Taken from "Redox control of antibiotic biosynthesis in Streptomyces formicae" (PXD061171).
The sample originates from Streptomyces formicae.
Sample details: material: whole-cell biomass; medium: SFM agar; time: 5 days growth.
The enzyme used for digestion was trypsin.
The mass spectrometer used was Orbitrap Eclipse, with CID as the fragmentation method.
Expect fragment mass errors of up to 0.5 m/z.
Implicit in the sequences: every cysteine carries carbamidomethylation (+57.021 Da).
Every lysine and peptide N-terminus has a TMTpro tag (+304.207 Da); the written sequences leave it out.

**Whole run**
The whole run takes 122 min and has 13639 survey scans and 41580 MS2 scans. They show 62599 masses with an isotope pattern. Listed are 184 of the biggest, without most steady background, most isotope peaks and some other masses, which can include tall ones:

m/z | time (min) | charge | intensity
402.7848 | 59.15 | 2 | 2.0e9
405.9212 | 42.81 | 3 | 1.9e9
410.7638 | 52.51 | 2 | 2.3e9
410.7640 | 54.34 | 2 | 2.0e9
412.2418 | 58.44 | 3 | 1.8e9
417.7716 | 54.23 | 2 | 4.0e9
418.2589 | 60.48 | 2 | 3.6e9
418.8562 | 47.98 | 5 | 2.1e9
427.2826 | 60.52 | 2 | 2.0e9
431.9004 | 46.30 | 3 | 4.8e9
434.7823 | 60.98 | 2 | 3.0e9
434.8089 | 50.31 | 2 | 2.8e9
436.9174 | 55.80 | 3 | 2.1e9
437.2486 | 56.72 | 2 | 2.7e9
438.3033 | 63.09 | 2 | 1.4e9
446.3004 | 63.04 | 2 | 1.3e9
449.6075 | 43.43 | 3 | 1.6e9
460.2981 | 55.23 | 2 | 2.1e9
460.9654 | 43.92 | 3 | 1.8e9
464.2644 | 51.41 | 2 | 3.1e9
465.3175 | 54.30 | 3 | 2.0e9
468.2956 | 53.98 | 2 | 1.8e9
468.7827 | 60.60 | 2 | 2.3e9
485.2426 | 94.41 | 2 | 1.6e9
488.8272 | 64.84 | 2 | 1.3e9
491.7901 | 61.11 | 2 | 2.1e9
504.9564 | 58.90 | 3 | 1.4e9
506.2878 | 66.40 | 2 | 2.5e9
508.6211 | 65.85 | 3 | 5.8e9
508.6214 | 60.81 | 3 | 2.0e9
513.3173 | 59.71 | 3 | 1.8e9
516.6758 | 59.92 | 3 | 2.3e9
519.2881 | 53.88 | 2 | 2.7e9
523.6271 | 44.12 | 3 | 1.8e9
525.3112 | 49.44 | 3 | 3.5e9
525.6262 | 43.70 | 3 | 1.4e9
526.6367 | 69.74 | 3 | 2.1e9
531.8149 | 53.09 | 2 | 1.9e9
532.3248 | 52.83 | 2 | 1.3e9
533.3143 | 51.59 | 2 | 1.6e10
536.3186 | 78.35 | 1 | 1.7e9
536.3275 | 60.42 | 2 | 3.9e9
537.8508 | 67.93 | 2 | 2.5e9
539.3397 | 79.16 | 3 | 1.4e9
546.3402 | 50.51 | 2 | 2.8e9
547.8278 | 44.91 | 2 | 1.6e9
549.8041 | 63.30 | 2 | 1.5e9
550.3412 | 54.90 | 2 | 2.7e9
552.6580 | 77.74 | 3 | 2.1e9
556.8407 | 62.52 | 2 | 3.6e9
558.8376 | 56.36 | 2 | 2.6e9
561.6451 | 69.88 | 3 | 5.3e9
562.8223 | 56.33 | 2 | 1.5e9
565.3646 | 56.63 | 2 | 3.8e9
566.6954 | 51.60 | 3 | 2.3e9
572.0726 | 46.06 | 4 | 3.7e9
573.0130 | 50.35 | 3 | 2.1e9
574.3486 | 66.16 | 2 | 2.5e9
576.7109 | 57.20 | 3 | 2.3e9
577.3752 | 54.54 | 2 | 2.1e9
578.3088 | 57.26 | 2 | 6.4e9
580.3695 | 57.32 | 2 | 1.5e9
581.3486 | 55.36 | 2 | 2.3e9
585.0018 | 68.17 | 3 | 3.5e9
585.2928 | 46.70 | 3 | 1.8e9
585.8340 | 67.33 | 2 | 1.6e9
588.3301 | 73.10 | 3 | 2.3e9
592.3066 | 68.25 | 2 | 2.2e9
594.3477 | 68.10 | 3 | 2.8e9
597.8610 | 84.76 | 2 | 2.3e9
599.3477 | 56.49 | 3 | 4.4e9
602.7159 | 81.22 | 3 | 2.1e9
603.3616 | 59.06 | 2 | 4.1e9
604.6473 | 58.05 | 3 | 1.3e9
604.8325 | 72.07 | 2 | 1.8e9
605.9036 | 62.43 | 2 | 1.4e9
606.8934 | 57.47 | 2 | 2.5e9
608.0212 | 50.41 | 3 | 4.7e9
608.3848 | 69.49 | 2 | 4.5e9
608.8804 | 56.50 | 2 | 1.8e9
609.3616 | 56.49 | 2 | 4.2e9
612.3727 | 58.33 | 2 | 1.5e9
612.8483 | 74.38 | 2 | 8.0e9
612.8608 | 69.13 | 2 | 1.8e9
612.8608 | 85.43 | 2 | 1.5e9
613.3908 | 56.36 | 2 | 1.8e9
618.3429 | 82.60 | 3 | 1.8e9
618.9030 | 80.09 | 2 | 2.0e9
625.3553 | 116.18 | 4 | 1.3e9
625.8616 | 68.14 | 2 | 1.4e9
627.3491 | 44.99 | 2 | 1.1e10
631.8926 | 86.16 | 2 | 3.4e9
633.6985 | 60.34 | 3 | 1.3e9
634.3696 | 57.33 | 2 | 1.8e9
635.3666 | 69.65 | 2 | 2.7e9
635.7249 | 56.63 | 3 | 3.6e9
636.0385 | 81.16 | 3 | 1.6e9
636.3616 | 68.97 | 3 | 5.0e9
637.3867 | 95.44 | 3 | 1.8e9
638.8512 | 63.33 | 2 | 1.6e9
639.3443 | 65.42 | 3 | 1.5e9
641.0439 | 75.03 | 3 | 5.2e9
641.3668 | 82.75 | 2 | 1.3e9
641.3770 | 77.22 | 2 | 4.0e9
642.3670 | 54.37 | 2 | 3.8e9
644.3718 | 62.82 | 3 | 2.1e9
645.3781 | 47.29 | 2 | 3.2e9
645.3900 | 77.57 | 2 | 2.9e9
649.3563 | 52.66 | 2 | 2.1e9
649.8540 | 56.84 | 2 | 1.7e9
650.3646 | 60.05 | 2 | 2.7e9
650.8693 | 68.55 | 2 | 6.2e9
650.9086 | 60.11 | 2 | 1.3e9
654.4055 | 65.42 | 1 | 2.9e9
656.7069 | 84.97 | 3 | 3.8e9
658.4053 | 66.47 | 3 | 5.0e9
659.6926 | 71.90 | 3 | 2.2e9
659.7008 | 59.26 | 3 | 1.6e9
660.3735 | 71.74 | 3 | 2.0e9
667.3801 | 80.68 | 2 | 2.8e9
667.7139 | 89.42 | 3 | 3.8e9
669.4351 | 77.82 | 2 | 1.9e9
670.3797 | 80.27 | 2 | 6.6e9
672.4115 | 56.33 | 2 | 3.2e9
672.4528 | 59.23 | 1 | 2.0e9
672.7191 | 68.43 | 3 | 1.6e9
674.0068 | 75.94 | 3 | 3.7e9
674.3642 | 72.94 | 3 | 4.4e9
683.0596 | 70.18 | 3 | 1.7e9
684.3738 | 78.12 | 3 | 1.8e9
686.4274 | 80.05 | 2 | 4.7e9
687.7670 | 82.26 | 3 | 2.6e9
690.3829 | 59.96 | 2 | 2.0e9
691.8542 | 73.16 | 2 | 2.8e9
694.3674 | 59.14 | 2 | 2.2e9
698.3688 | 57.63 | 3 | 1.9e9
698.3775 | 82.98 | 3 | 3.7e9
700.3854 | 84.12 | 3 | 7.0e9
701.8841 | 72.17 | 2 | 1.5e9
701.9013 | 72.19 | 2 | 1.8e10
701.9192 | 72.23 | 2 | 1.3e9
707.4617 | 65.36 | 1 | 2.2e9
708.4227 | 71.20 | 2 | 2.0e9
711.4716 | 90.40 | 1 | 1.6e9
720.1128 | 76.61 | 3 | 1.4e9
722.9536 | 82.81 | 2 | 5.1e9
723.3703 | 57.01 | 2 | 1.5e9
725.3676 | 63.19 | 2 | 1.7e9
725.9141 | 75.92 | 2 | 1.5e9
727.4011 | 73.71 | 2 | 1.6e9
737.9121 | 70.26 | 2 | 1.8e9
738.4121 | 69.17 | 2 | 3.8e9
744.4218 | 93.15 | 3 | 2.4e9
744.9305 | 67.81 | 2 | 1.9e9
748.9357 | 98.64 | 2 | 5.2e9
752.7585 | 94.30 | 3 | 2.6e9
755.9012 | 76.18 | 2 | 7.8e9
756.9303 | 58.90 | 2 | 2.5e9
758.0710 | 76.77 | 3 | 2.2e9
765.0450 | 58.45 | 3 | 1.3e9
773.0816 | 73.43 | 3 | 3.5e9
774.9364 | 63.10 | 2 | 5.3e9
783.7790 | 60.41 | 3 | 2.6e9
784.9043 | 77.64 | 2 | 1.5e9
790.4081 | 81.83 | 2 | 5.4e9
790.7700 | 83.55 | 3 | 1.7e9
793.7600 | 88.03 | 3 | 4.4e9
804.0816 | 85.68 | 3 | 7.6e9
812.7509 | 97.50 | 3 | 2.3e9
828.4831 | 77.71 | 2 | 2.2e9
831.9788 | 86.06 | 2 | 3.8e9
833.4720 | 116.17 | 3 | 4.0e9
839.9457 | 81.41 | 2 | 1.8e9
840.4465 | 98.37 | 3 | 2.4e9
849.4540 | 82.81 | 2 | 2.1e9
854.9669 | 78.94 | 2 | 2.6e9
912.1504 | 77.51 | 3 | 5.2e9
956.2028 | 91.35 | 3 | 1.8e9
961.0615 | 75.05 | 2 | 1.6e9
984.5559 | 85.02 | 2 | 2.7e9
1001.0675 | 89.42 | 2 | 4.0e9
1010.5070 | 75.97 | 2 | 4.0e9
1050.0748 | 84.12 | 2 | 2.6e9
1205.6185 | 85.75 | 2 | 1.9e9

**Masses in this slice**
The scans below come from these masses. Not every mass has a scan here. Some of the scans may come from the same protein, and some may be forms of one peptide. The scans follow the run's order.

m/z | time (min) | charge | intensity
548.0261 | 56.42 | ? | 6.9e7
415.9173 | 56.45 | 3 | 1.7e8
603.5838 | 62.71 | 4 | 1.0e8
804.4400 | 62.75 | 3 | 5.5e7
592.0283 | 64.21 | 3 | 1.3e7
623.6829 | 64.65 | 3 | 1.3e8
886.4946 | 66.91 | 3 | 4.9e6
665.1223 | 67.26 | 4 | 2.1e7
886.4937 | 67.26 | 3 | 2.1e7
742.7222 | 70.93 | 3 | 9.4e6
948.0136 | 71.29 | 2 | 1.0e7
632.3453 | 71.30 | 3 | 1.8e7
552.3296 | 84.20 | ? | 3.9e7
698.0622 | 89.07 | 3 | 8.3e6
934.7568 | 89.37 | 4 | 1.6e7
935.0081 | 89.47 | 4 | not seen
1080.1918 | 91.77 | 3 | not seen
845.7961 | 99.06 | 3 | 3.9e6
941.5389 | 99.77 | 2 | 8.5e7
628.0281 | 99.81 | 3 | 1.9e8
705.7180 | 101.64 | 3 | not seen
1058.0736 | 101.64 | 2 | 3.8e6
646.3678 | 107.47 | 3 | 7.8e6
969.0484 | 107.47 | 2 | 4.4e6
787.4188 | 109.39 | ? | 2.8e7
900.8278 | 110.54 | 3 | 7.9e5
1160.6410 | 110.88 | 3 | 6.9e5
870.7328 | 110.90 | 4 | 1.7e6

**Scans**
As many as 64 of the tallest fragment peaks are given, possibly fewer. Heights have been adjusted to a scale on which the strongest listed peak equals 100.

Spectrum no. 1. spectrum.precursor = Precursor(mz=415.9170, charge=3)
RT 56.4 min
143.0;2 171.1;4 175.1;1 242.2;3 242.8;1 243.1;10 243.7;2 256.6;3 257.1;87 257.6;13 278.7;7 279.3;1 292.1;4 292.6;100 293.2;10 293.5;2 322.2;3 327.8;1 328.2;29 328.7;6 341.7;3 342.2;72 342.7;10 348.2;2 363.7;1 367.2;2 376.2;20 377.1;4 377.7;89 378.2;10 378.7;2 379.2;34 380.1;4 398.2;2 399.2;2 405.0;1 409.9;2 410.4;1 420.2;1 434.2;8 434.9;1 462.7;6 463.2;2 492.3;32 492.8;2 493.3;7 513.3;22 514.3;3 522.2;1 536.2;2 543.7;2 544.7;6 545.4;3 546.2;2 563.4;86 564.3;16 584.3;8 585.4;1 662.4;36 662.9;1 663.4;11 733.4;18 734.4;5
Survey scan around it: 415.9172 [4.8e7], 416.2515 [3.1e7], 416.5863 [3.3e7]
Explained peaks:
mz,ion
322.2,y2
379.2,y3
492.3,y4
563.4,y5
662.4,y6
733.4,y7
376.2,b1
513.3,b2
257.1,b2^2+
584.3,b3
292.6,b3^2+
342.2,b4^2+
377.7,b5^2+
434.2,b6^2+
462.7,b7^2+
377.1,b1 iso1
380.1,y3 iso1
514.3,b2 iso1
564.3,y5 iso1
585.4,b3 iso1
734.4,y7 iso1
Proposed peptides:
1. AHAVALGFR, 99%

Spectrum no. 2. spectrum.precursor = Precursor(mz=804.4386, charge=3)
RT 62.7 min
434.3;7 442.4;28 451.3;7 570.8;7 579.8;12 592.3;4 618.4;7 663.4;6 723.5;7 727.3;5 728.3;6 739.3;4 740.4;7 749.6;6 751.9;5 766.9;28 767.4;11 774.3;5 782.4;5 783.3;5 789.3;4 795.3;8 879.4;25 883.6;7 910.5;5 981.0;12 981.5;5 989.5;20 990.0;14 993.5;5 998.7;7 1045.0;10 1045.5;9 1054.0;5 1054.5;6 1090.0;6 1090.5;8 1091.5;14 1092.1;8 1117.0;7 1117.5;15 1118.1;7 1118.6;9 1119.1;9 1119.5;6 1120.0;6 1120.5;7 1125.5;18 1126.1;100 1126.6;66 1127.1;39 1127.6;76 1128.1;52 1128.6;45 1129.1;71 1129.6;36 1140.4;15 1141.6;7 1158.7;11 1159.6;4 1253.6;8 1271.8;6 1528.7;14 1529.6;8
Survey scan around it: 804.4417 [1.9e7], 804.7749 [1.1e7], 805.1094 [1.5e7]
Explained peaks:
mz,ion
451.3,y1
883.6,y2
442.4,y2^2+
998.7,y3
1158.7,y4
579.8,y4^2+
1271.8,y5
766.9,y7^2+
910.5,y10^2+
989.5,y12^2+
592.3,b3
663.4,b4
879.4,b6
993.5,b7
1140.4,b8
1253.6,b9
1528.7,b11
618.4,b9-H2O^2+
1159.6,y4 iso1
1529.6,b11 iso1
Proposed peptides:
1. ESAATDNFICDKK, 99%

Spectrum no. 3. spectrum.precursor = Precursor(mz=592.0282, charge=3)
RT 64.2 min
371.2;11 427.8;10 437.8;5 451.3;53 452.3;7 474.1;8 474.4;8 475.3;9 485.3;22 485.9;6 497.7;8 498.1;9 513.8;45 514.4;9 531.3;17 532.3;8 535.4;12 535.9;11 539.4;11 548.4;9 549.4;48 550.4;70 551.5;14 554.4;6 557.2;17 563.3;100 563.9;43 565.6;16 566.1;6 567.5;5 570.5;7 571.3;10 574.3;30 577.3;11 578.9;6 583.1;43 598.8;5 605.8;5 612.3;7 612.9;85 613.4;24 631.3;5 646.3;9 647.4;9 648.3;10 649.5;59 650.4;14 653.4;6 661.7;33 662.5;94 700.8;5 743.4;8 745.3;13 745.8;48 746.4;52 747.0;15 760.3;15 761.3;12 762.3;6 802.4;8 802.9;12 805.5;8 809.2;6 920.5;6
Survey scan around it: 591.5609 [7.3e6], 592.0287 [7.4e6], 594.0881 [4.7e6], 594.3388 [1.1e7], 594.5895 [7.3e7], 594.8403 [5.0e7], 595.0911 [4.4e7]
Explained peaks:
mz,ion
451.3,y1
550.4,y2
649.5,y3
805.5,y5
920.5,y6
475.3,b2
612.3,b3
371.2,b4^2+
427.8,b5^2+
485.3,b6^2+
513.8,b7^2+
563.3,b8^2+
612.9,b9^2+
662.5,b10^2+
452.3,y1 iso1
551.5,y2 iso1
Proposed peptides:
1. VAHEIDGVVVK, 99%

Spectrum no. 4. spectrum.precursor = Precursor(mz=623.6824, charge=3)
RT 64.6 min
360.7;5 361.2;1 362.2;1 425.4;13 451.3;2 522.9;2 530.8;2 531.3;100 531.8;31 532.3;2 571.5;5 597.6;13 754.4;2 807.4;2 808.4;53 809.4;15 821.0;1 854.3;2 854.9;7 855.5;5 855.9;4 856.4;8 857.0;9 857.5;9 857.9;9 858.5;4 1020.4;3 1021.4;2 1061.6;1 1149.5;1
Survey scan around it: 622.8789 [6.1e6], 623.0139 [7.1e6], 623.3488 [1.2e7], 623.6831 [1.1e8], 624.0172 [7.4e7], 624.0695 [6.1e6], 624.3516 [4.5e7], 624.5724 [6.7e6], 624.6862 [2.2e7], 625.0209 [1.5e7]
Explained peaks:
mz,ion
451.3,y1
360.7,y3^2+
425.4,y4^2+
1061.6,y6
531.3,y6^2+
808.4,b5
1020.4,b7
1149.5,b8
809.4,b5 iso1
1021.4,b7 iso1
Proposed peptides:
1. GPSFDPDELRK, 99%

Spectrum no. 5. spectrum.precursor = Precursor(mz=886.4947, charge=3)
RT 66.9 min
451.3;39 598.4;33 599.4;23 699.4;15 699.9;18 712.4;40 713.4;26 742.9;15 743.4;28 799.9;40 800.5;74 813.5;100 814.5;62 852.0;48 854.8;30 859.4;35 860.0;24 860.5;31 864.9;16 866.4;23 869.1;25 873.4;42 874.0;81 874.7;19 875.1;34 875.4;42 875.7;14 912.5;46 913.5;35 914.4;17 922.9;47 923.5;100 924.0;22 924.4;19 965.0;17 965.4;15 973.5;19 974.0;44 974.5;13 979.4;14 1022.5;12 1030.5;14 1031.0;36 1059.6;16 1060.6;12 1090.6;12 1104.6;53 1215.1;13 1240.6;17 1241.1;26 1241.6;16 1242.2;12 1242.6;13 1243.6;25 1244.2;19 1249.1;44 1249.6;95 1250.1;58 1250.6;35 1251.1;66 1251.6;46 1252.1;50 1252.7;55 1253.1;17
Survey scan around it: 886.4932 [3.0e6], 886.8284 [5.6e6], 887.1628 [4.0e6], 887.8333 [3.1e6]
Explained peaks:
mz,ion
451.3,y1
598.4,y2
712.4,y3
813.5,y4
912.5,y5
1059.6,y6
866.4,b2
699.4,b8^2+
743.4,b9^2+
799.9,b10^2+
873.4,b11^2+
922.9,b12^2+
974.0,b13^2+
1031.0,b14^2+
1243.6,y8-NH3
814.5,y4 iso1
1060.6,y6 iso1
Proposed peptides:
1. KEGTATSNSNFVTNFK, 99%

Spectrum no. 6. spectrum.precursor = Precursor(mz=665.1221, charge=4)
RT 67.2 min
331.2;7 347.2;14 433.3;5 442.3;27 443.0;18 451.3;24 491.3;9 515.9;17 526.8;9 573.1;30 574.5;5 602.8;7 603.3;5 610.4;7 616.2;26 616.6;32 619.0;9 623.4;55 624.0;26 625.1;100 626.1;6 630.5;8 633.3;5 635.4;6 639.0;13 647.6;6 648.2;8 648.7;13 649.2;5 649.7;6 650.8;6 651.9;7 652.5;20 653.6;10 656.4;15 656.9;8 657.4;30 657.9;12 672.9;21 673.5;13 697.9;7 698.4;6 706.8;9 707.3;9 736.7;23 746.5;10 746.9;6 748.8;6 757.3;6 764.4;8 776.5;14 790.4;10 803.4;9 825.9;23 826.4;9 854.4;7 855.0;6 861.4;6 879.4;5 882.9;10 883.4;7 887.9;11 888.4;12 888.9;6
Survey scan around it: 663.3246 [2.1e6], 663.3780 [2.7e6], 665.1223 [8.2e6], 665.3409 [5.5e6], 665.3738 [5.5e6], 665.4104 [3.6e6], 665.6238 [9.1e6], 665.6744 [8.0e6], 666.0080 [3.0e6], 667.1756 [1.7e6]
Explained peaks:
mz,ion
451.3,y1
515.9,y3^2+
573.1,y4^2+
623.4,y5^2+
803.4,y8^2+
491.3,b2
764.4,b5
526.8,b8^2+
657.4,b10^2+
706.8,b11^2+
887.9,b14^2+
746.5,b5-H2O or y7^2+
Proposed peptides:
1. EGTATSNSNFVTNFKK, 99%

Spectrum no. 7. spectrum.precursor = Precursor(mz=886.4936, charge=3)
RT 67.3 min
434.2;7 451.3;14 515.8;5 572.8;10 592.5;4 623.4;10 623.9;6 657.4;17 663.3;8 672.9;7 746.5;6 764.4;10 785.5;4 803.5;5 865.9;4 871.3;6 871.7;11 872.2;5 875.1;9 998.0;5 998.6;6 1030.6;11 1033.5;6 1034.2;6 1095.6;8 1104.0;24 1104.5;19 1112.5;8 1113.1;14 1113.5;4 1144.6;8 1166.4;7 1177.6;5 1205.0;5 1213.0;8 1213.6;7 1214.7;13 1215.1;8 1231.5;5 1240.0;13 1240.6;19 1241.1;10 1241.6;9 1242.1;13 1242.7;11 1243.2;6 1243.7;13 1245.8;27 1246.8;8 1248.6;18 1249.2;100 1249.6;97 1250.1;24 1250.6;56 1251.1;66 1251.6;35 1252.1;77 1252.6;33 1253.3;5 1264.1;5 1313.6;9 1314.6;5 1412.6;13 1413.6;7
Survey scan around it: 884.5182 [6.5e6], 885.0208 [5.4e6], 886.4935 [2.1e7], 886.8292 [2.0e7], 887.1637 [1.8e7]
The same neutral mass as scan 6, in a different charge state and at about the same time. Recurring here: that scan's b5, b10^2+, y1, y3^2+, y4^2+, y5^2+ and y8^2+.
Explained peaks:
mz,ion
451.3,y1
1030.6,y3
515.8,y3^2+
1144.6,y4
572.8,y4^2+
1245.8,y5
623.4,y5^2+
672.9,y6^2+
803.5,y8^2+
998.0,y12^2+
1033.5,y13^2+
1113.1,y15^2+
434.2,b1
592.5,b3
663.3,b4
764.4,b5
1166.4,b9
1313.6,b10
657.4,b10^2+
1412.6,b11
1104.5,b15^2+
1246.8,y5 iso1
1314.6,b10 iso1
1413.6,b11 iso1
Proposed peptides:
1. EGTATSNSNFVTNFKK, 99%

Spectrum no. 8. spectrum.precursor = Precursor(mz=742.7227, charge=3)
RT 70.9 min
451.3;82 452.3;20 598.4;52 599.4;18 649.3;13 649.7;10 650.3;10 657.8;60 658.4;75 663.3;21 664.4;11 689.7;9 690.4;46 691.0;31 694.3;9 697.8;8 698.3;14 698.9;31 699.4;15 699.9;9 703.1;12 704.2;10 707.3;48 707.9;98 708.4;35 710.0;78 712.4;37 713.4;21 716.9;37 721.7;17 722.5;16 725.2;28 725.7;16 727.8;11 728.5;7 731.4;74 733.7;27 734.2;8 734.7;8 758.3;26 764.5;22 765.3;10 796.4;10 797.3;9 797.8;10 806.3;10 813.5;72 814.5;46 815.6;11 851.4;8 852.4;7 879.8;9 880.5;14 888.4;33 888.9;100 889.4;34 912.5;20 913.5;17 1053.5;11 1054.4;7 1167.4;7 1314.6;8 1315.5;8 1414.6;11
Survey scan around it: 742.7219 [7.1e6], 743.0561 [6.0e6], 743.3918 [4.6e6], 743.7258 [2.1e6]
Compared with scan 7, this peptide measures about 431.31 Da lighter. Recurring here: scan 7's b4, b5, b10^2+ and y1. Moved by the same mass, divided by the ion's charge: scan 7's b15^2+ to 888.9 (b14^2+ here).
Explained peaks:
mz,ion
451.3,y1
598.4,y2
712.4,y3
813.5,y4
912.5,y5
663.3,b4
764.5,b5
851.4,b6
1053.5,b8
1167.4,b9
1314.6,b10
657.8,b10^2+
707.3,b11^2+
888.9,b14^2+
796.4,y4-NH3
698.3,b11-H2O^2+
452.3,y1 iso1
599.4,y2 iso1
664.4,b4 iso1
713.4,y3 iso1
765.3,b5 iso1
814.5,y4 iso1
1054.4,b8 iso1
1315.5,b10 iso1
Proposed peptides:
1. EGTATSN(deam)SNFVTNFK, 70%
2. EGTATSNSN(deam)FVTNFK, 20%
Too few site-determining ions to place the modification firmly.

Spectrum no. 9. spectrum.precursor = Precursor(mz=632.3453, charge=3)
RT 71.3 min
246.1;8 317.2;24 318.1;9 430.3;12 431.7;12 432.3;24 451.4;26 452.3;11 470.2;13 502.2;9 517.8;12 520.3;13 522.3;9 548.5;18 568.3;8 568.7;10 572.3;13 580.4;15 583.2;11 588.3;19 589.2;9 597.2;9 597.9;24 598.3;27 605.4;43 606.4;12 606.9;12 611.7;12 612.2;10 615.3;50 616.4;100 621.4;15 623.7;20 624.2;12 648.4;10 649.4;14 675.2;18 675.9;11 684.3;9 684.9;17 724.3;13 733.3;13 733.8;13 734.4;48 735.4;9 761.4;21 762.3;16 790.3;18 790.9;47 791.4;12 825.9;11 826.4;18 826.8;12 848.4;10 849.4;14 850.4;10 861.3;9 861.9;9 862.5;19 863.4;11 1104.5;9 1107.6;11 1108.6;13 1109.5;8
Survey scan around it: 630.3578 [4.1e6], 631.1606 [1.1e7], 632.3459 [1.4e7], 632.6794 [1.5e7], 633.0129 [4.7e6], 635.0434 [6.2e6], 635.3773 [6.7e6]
Explained peaks:
mz,ion
246.1,y2
317.2,y3
430.3,y4
848.4,y8
624.2,y12^2+
648.4,b3
761.4,b4
862.5,b5
615.3,y12-H2O^2+
733.3,y7 or b11^2+
863.4,b5 iso1
Proposed peptides:
1. LTEITGQDGM(ox)VLAAR, 90%

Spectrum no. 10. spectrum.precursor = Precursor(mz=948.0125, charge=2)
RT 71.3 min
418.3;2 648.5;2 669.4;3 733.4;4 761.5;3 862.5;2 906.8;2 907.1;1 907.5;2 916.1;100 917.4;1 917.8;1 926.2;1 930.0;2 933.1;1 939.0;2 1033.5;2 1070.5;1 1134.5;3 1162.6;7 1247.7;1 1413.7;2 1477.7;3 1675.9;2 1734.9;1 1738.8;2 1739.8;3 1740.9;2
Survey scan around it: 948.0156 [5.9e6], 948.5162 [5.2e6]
The same neutral mass as scan 9, in a different charge state and at about the same time. The peaks in common include scan 9's b3, b4 and b5.
Explained peaks:
mz,ion
1134.5,y11
1477.7,y14
418.3,b1
648.5,b3
761.5,b4
862.5,b5
1162.6,b8
Proposed peptides:
1. LTEITGQDGM(ox)VLAAR, 90%

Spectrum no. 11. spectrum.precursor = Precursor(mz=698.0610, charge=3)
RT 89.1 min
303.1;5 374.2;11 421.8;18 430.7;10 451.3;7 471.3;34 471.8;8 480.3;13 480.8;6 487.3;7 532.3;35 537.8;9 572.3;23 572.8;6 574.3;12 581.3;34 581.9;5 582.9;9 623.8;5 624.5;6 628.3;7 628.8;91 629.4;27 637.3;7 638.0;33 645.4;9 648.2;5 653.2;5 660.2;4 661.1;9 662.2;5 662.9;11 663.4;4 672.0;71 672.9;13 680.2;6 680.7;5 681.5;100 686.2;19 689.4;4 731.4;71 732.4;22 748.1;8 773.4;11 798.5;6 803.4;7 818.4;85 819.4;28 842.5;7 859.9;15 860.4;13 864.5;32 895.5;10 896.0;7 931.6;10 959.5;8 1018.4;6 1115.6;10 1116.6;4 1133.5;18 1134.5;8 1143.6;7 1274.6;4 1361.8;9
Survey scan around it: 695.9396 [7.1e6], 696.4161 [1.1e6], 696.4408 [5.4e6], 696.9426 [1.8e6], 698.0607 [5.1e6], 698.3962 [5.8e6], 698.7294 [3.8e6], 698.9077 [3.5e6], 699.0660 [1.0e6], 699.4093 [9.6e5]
Explained peaks:
mz,ion
303.1,y2
374.2,y3
487.3,y4
731.4,y6
818.4,y7
1018.4,y9
1133.5,y10
660.2,y12^2+
574.3,b3
645.4,b4
773.4,b5
860.4,b6
430.7,b6^2+
480.3,b7^2+
537.8,b8^2+
581.3,b9^2+
1274.6,b10
638.0,b10^2+
1361.8,b11
681.5,b11^2+
803.4,b13^2+
859.9,b14^2+
895.5,b15^2+
1115.6,y10-H2O
842.5,b6-H2O
1143.6,b9-H2O
572.3,b9-H2O^2+
628.8,b10-H2O^2+
931.6,y8 or a7
959.5,b7 or b16^2+
732.4,y6 iso1
819.4,y7 iso1
1134.5,y10 iso1
Proposed peptides:
1. VAVAQSVDSLSPFLAQR, 99%

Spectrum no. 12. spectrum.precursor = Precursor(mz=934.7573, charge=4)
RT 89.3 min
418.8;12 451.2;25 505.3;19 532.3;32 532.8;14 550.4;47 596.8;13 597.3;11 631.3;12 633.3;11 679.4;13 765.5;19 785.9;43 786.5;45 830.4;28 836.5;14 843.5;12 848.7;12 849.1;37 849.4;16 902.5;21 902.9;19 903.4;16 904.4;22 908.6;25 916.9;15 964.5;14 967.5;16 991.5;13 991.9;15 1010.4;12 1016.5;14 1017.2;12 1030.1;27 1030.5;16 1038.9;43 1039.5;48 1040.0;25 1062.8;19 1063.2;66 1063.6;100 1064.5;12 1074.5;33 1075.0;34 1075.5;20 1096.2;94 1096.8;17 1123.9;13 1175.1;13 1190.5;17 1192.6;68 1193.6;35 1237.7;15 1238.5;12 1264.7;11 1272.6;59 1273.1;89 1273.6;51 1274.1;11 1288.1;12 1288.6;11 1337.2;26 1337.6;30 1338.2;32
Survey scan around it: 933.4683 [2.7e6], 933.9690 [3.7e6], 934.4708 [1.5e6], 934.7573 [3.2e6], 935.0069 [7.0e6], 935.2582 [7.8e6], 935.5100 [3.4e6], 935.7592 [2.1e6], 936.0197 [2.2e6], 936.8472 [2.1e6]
Explained peaks:
mz,ion
451.2,y1
550.4,y2
679.4,y9^2+
1010.4,y15^2+
1039.5,y16^2+
1075.0,y17^2+
1123.9,y18^2+
1175.1,y19^2+
1273.1,y21^2+
849.1,y21^3+
1337.6,y22^2+
991.5,y25^3+
505.3,b2
765.5,b4
836.5,b5
964.5,b6
1063.6,b7
1192.6,b8
1016.5,b17^2+
532.3,y2-H2O
1288.1,b22-H2O^2+
902.5,b15^2+ or y13^2+
1064.5,b7 iso1
1193.6,b8 iso1
Proposed peptides:
1. VTPYAQVEPVTVAGSEVEFATLHNQDVVK, 99%

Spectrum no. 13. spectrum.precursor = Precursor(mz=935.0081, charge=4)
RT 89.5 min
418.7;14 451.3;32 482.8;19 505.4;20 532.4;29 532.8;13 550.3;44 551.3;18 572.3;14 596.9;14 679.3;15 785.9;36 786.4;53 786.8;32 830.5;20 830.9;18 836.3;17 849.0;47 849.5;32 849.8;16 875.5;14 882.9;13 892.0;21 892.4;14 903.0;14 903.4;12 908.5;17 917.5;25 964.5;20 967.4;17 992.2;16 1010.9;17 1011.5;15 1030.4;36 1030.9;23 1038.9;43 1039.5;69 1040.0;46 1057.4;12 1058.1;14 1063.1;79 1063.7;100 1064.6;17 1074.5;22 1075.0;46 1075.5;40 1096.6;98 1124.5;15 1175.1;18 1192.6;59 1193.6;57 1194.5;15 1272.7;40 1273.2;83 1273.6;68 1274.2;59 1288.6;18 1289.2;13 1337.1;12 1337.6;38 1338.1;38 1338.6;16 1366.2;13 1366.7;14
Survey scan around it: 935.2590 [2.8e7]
Explained peaks:
mz,ion
451.3,y1
550.3,y2
892.4,y5
572.3,y7^2+
679.3,y9^2+
1010.9,y15^2+
1039.5,y16^2+
1075.0,y17^2+
1124.5,y18^2+
1273.2,y21^2+
849.0,y21^3+
1337.6,y22^2+
892.0,y22^3+
505.4,b2
836.3,b5
964.5,b6
1063.7,b7
1192.6,b8
1366.2,b23^2+
875.5,y5-NH3
532.4,y2-H2O or b7^2+
551.3,y2 iso1
1064.6,b7 iso1
Proposed peptides:
1. VTPYAQVEPVTVAGSEVEFATLHNQDVVK at M+1, 95%

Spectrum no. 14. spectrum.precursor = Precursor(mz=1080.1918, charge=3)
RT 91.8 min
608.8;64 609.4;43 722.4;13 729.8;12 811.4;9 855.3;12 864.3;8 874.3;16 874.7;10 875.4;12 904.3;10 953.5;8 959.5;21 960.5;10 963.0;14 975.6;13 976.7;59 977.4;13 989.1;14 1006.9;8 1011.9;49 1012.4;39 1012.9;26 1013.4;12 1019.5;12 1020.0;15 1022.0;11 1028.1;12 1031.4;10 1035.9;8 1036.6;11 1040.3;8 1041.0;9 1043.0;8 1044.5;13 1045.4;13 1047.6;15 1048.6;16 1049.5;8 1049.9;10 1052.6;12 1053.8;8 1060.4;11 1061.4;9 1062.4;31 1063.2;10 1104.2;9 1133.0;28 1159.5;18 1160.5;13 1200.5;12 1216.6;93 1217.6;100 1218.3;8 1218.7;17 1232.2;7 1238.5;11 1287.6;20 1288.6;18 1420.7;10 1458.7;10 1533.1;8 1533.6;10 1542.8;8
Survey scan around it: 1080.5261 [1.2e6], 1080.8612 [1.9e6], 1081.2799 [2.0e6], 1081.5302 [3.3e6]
Explained peaks:
mz,ion
1216.6,y11
1287.6,y12
1040.3,y19^2+
1159.5,b7
1458.7,b10
976.7,b14^2+
608.8,y11^2+ or b8^2+
1011.9,b15^2+ or y18^2+
1060.4,b6 or b16^2+
1160.5,b7 iso1
1288.6,y12 iso1
Proposed peptides:
1. FSDQYDVGLEYSGWAPPGSYDQVVVR, 60%

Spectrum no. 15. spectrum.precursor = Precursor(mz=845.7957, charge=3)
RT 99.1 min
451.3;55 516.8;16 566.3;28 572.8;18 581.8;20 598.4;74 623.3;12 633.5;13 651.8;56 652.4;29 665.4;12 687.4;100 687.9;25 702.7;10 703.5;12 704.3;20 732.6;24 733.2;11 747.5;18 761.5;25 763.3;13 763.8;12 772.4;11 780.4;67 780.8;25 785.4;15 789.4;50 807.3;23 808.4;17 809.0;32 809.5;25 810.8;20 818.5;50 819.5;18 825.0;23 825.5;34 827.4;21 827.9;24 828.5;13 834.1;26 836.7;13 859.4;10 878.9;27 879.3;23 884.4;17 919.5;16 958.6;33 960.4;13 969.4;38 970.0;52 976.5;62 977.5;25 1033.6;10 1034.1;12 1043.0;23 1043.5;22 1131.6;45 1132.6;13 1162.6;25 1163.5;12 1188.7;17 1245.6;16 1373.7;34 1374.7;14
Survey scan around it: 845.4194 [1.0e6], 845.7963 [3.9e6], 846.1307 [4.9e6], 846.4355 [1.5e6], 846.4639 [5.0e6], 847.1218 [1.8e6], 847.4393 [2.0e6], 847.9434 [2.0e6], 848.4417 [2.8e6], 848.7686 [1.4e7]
Explained peaks:
mz,ion
451.3,y1
598.4,y2
761.5,y3
818.5,y4
919.5,y5
976.5,y6
1162.6,y7
581.8,y7^2+
702.7,y11^2+
747.5,b4
1131.6,b8
1188.7,b9
1245.6,b10
623.3,b10^2+
651.8,b11^2+
1373.7,b12
687.4,b12^2+
780.4,b13^2+
809.0,b14^2+
859.4,b15^2+
970.0,b17^2+
1043.0,b18^2+
878.9,b16-H2O^2+
1034.1,b18-H2O^2+
819.5,y4 iso1
977.5,y6 iso1
1132.6,b8 iso1
1163.5,y7 iso1
1374.7,b12 iso1
Proposed peptides:
1. DLTLVDAVGGGAWGTGYFK, 99%

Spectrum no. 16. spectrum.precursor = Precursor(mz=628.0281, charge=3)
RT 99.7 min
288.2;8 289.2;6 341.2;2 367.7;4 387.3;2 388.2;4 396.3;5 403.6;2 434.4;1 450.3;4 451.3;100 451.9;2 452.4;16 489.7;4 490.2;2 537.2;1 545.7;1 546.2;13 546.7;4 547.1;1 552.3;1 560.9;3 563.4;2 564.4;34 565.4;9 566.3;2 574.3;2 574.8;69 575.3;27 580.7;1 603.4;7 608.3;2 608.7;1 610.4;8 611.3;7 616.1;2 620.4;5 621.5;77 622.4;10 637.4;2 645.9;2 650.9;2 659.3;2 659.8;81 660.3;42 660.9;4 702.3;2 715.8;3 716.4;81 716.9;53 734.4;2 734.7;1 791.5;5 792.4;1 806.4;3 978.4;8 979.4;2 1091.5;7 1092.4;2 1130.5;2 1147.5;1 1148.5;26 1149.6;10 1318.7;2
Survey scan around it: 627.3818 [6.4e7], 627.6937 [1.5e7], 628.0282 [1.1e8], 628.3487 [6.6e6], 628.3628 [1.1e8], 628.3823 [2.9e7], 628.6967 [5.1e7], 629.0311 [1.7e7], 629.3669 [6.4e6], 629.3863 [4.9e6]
Explained peaks:
mz,ion
451.3,y1
564.4,y2
621.5,y3
734.4,y4
367.7,y4^2+
791.5,y5
396.3,y5^2+
620.4,b2
806.4,b3
978.4,b5
489.7,b5^2+
1091.5,b6
546.2,b6^2+
1148.5,b7
574.8,b7^2+
1318.7,b9
659.8,b9^2+
716.4,b10^2+
603.4,y3-H2O
565.4,y2 iso1
622.4,y3 iso1
792.4,y5 iso1
979.4,b5 iso1
1092.4,b6 iso1
1149.6,b7 iso1
Proposed peptides:
1. EWWGDLGIGLK, 99%

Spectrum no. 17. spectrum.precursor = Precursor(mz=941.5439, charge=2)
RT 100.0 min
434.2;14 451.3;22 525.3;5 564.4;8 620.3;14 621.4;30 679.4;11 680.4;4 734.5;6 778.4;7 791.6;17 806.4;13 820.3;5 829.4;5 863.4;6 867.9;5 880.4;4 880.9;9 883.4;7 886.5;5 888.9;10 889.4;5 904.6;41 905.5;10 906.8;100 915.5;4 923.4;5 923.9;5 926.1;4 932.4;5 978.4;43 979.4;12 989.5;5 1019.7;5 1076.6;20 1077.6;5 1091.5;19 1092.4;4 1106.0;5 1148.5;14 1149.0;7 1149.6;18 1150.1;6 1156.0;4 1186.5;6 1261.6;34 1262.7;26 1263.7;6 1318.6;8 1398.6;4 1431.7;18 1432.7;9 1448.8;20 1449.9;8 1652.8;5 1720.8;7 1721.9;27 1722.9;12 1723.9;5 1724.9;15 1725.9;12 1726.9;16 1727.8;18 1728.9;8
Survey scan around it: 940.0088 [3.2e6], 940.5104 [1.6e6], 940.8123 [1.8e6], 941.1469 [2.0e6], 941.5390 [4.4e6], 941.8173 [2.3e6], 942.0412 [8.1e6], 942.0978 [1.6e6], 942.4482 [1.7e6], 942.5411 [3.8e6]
The same neutral mass as scan 16, at another charge and at about the same time. Shared peaks include scan 16's b6, b7, b9, y1, y2, y3, y4 and y5.
Explained peaks:
mz,ion
451.3,y1
564.4,y2
621.4,y3
734.5,y4
791.6,y5
904.6,y6
1019.7,y7
1076.6,y8
1262.7,y9
1448.8,y10
434.2,b1
620.3,b2
806.4,b3
863.4,b4
978.4,b5
1091.5,b6
1148.5,b7
1261.6,b8
1318.6,b9
1431.7,b10
778.4,a3
932.4,precursor-H2O^2+
905.5,y6 iso1
979.4,b5 iso1
1077.6,y8 iso1
1092.4,b6 iso1
1263.7,y9 iso1
1432.7,b10 iso1
1449.9,y10 iso1
Proposed peptides:
1. EWWGDLGIGLK, 90%

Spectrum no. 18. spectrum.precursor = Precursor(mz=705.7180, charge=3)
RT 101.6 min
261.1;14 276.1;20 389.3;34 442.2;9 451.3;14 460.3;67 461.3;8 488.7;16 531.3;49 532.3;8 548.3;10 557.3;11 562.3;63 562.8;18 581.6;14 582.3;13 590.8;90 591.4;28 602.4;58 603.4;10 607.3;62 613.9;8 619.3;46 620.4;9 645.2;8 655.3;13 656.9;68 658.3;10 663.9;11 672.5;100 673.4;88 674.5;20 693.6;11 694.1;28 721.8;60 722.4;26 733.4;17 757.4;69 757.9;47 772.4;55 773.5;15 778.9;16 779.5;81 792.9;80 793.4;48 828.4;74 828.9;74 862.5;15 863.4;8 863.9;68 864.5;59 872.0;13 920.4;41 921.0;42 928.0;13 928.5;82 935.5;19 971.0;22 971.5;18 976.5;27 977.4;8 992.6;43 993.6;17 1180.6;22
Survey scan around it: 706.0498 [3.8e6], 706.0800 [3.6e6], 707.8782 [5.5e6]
Explained peaks:
mz,ion
276.1,y2
389.3,y3
460.3,y4
531.3,y5
602.4,y6
673.4,y7
772.4,y8
935.5,y9
992.6,y10
733.4,b4
976.5,b6
1180.6,b8
590.8,b8^2+
672.5,b9^2+
721.8,b10^2+
757.4,b11^2+
792.9,b12^2+
828.9,b13^2+
863.9,b14^2+
921.0,b15^2+
971.0,b16^2+
442.2,y4-H2O
655.3,y7-H2O
862.5,b5 or y16^2+
461.3,y4 iso1
532.3,y5 iso1
603.4,y6 iso1
674.5,y7 iso1
773.5,y8 iso1
977.4,b6 iso1
993.6,y10 iso1
Proposed peptides:
1. SLDIENFGYVAAAALTR, 99%

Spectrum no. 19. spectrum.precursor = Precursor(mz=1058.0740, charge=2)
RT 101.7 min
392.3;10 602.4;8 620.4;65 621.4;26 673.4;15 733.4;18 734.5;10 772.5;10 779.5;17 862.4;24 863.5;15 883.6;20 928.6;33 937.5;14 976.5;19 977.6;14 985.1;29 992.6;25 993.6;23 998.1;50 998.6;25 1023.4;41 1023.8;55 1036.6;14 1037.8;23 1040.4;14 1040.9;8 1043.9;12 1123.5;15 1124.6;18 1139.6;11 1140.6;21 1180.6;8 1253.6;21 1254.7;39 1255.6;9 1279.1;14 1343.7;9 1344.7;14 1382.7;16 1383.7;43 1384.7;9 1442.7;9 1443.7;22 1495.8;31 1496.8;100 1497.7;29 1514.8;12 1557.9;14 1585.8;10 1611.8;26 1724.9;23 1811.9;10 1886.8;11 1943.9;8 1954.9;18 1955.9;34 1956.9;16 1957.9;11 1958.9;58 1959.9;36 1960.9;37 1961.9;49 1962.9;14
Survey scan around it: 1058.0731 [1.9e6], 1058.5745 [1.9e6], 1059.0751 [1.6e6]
The same neutral mass as scan 18, in a different charge state and at about the same time. Shared peaks include scan 18's b4, b6, b8, y7, y8 and y10.
Explained peaks:
mz,ion
673.4,y7
772.5,y8
992.6,y10
1139.6,y11
1253.6,y12
1382.7,y13
1495.8,y14
392.3,b1
620.4,b3
733.4,b4
862.4,b5
976.5,b6
1123.5,b7
1180.6,b8
1343.7,b9
1442.7,b10
1496.8,b11-NH3
602.4,y6 or b3-H2O
621.4,b3 iso1
734.5,b4 iso1
863.5,b5 iso1
977.6,b6 iso1
1497.7,b11-NH3 iso1
Proposed peptides:
1. SLDIENFGYVAAAALTR, 99%

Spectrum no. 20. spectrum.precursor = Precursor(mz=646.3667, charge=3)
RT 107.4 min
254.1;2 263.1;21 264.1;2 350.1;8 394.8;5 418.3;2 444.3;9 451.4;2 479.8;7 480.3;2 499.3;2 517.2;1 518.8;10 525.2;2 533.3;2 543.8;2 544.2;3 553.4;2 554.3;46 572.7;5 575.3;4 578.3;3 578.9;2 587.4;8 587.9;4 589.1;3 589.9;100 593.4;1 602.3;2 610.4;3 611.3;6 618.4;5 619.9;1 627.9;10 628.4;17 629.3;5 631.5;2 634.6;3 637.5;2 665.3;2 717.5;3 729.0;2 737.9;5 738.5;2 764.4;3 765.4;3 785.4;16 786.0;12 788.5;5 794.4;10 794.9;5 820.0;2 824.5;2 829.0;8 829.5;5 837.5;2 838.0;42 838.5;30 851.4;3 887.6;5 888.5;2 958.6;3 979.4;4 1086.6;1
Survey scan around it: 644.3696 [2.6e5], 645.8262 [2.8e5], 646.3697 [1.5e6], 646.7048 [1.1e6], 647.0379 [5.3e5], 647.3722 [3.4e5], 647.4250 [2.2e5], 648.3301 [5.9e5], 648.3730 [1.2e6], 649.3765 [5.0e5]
Explained peaks:
mz,ion
263.1,y2
350.1,y3
665.3,y6
764.4,y7
851.4,y8
979.4,y9
618.4,b3
717.5,b4
788.5,b5
887.6,b6
444.3,b6^2+
958.6,b7
1086.6,b8
543.8,b8^2+
587.4,b9^2+
737.9,b12^2+
794.4,b13^2+
838.0,b14^2+
627.9,b10-H2O^2+
729.0,b12-H2O^2+
785.4,b13-H2O^2+
829.0,b14-H2O^2+
888.5,b6 iso1
Proposed peptides:
1. VLTVAVAQSVDSLSPF, 90%

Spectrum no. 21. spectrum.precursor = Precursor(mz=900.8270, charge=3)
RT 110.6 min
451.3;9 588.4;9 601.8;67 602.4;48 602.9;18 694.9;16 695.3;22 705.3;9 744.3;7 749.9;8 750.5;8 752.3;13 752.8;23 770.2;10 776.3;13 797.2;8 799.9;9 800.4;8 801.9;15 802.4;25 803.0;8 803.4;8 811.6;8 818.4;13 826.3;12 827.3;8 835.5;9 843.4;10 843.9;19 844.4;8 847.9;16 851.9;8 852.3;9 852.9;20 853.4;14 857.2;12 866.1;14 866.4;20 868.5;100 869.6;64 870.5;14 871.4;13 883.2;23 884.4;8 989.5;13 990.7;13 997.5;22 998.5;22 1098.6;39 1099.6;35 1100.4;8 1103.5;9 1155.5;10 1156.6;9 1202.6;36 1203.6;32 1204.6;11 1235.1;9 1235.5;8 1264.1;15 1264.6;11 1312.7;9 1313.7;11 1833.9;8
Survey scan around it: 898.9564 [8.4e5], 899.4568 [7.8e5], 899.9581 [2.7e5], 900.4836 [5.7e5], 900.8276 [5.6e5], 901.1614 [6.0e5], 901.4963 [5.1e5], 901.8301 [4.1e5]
Explained peaks:
mz,ion
868.5,y7
997.5,y8
1098.6,y9
1312.7,y11
749.9,y12^2+
799.9,y13^2+
588.4,b3
776.3,b5
989.5,b7
1103.5,b8
1202.6,b9
601.8,b9^2+
695.3,b10^2+
752.8,b11^2+
802.4,b12^2+
852.9,b13^2+
1264.1,b20^2+
843.4,b13-H2O^2+
869.6,y7 iso1
1203.6,b9 iso1
Proposed peptides:
1. VLAGMNVNVWDVTEPIQELIR, 90%

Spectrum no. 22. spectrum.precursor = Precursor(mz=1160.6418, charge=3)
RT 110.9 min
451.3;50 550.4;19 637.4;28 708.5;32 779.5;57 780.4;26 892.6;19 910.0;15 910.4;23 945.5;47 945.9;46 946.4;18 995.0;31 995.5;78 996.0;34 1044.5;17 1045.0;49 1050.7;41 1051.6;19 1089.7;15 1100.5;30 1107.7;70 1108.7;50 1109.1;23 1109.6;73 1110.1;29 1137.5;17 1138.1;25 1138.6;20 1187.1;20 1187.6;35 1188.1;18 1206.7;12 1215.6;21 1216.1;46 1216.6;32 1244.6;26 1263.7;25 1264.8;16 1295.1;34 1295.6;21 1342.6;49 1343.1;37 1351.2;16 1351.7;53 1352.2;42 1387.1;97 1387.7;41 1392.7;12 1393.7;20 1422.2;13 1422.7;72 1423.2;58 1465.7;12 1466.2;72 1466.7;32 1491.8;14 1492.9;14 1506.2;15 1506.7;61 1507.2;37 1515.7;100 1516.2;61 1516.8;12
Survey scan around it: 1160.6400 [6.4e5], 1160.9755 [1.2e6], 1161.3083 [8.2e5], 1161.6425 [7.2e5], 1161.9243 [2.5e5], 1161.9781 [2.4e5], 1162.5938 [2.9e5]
Explained peaks:
mz,ion
451.3,y1
550.4,y2
637.4,y3
708.5,y4
779.5,y5
892.6,y6
1050.7,y8
1107.7,y9
1206.7,y10
1263.7,y11
1392.7,y12
1491.8,y13
910.4,b13^2+
945.5,b14^2+
995.5,b15^2+
1045.0,b16^2+
1109.6,b17^2+
1138.1,b18^2+
1187.6,b19^2+
1216.1,b20^2+
1244.6,b21^2+
1295.1,b22^2+
1351.7,b23^2+
1387.1,b24^2+
1422.7,b25^2+
1466.2,b26^2+
1515.7,b27^2+
1089.7,y9-H2O
1506.2,b27-H2O^2+
780.4,y5 iso1
1051.6,y8 iso1
1108.7,y9 iso1
1264.8,y11 iso1
1492.9,y13 iso1
Proposed peptides:
1. SIDRIEQATEEELAVVEGVGGTIAASVK, 99%

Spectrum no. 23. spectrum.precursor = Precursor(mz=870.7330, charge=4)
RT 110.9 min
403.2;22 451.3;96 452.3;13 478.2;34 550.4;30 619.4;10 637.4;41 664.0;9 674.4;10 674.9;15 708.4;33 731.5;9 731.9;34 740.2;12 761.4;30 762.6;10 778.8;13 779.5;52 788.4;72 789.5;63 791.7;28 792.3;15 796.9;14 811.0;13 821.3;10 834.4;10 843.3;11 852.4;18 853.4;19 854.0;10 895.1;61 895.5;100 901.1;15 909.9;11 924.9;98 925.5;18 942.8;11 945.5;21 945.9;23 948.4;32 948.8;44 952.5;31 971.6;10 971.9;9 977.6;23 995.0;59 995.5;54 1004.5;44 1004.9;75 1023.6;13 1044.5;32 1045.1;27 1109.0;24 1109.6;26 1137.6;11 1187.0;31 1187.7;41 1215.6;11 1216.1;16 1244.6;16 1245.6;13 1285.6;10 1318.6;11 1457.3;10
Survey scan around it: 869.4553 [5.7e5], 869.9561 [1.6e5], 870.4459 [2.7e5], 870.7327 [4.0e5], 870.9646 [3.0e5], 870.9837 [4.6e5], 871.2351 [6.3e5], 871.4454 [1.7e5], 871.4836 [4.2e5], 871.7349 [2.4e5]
Same neutral mass as scan 22, at another charge and at about the same time. Shared peaks include that scan's b17^2+, b20^2+, b21^2+, y1, y2, y3, y4 and y5.
Explained peaks:
mz,ion
451.3,y1
550.4,y2
637.4,y3
708.4,y4
779.5,y5
952.5,y17^2+
1318.6,b9
853.4,b12^2+
909.9,b13^2+
945.9,b14^2+
995.0,b15^2+
1044.5,b16^2+
1109.6,b17^2+
1137.6,b18^2+
1187.0,b19^2+
1216.1,b20^2+
1244.6,b21^2+
619.4,y3-H2O
452.3,y1 iso1
Proposed peptides:
1. SIDRIEQATEEELAVVEGVGGTIAASVK, 99%

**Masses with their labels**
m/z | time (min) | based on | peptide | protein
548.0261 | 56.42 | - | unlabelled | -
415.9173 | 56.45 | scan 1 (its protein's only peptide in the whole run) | AHAVALGFR | DNA-binding response regulator, LuxR family (A0A291QEG1) (rests on one peptide)
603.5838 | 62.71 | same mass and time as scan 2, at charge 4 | ESAATDNFICDKK | Oligopeptide ABC transporter, periplasmic oligopeptide-binding protein OppA (A0A291QGP2)
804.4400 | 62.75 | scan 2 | ESAATDNFICDKK | Oligopeptide ABC transporter, periplasmic oligopeptide-binding protein OppA (A0A291QGP2)
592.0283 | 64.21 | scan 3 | VAHEIDGVVVK | ligA
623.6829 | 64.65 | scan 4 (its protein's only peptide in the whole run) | GPSFDPDELRK | Polymerase nucleotidyl transferase domain-containing protein (A0A291Q626) (rests on one peptide)
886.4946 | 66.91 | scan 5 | KEGTATSNSNFVTNFK | Oligopeptide ABC transporter, periplasmic oligopeptide-binding protein OppA (A0A291QGP2)
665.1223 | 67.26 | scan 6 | EGTATSNSNFVTNFKK | Oligopeptide ABC transporter, periplasmic oligopeptide-binding protein OppA (A0A291QGP2)
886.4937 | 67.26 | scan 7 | EGTATSNSNFVTNFKK | Oligopeptide ABC transporter, periplasmic oligopeptide-binding protein OppA (A0A291QGP2)
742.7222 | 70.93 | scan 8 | EGTATSN(deam)SNFVTNFK (site uncertain) | Oligopeptide ABC transporter, periplasmic oligopeptide-binding protein OppA (A0A291QGP2)
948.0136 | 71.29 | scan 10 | LTEITGQDGM(ox)VLAAR | Ferredoxin reductase (A0A291Q7Y9)
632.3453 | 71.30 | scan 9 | LTEITGQDGM(ox)VLAAR | Ferredoxin reductase (A0A291Q7Y9)
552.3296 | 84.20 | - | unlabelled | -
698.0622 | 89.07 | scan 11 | VAVAQSVDSLSPFLAQR | Oligopeptide ABC transporter, periplasmic oligopeptide-binding protein OppA (A0A291QGP2)
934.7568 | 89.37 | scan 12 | VTPYAQVEPVTVAGSEVEFATLHNQDVVK | ligA
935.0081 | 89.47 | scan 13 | VTPYAQVEPVTVAGSEVEFATLHNQDVVK at M+1 | ligA
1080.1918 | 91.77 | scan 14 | FSDQYDVGLEYSGWAPPGSYDQVVVR (uncertain) | Ferredoxin reductase (A0A291Q7Y9), if the peptide is right
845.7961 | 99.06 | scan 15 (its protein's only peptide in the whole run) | DLTLVDAVGGGAWGTGYFK | Oxidoreductase (A0A291Q2X6) (rests on one peptide)
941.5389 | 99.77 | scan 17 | EWWGDLGIGLK | Oligopeptide ABC transporter, periplasmic oligopeptide-binding protein OppA (A0A291QGP2)
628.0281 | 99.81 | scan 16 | EWWGDLGIGLK | Oligopeptide ABC transporter, periplasmic oligopeptide-binding protein OppA (A0A291QGP2)
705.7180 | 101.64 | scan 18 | SLDIENFGYVAAAALTR | ligA
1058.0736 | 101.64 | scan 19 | SLDIENFGYVAAAALTR | ligA
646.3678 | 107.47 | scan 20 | VLTVAVAQSVDSLSPF | Oligopeptide ABC transporter, periplasmic oligopeptide-binding protein OppA (A0A291QGP2)
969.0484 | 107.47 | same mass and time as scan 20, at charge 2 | VLTVAVAQSVDSLSPF | Oligopeptide ABC transporter, periplasmic oligopeptide-binding protein OppA (A0A291QGP2)
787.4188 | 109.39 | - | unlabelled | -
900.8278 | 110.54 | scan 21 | VLAGMNVNVWDVTEPIQELIR | Ferredoxin reductase (A0A291Q7Y9)
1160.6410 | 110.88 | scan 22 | SIDRIEQATEEELAVVEGVGGTIAASVK | ligA
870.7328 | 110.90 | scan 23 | SIDRIEQATEEELAVVEGVGGTIAASVK | ligA

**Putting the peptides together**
- Scans 2, 5, 6, 7, 8, 11, 16, 17 and 20: 7 peptides of Oligopeptide ABC transporter, periplasmic oligopeptide-binding protein OppA (KY5_5861c, A0A291QGP2). These scans cover residues 63-82, 154-170, 436-446 and 493-505 of its 628 residues.
- Scans 3, 12, 13, 18, 19, 22 and 23: 4 peptides of DNA ligase (ligA, A0A291QFV7). These scans cover residues 287-297, 344-372, 456-472 and 577-604 of its 727 residues.
- Scans 9, 10 and 21: 2 peptides of Ferredoxin reductase (KY5_2526c, A0A291Q7Y9). These scans cover residues 216-230 and 378-398 of its 420 residues. Scan 14 may belong here too.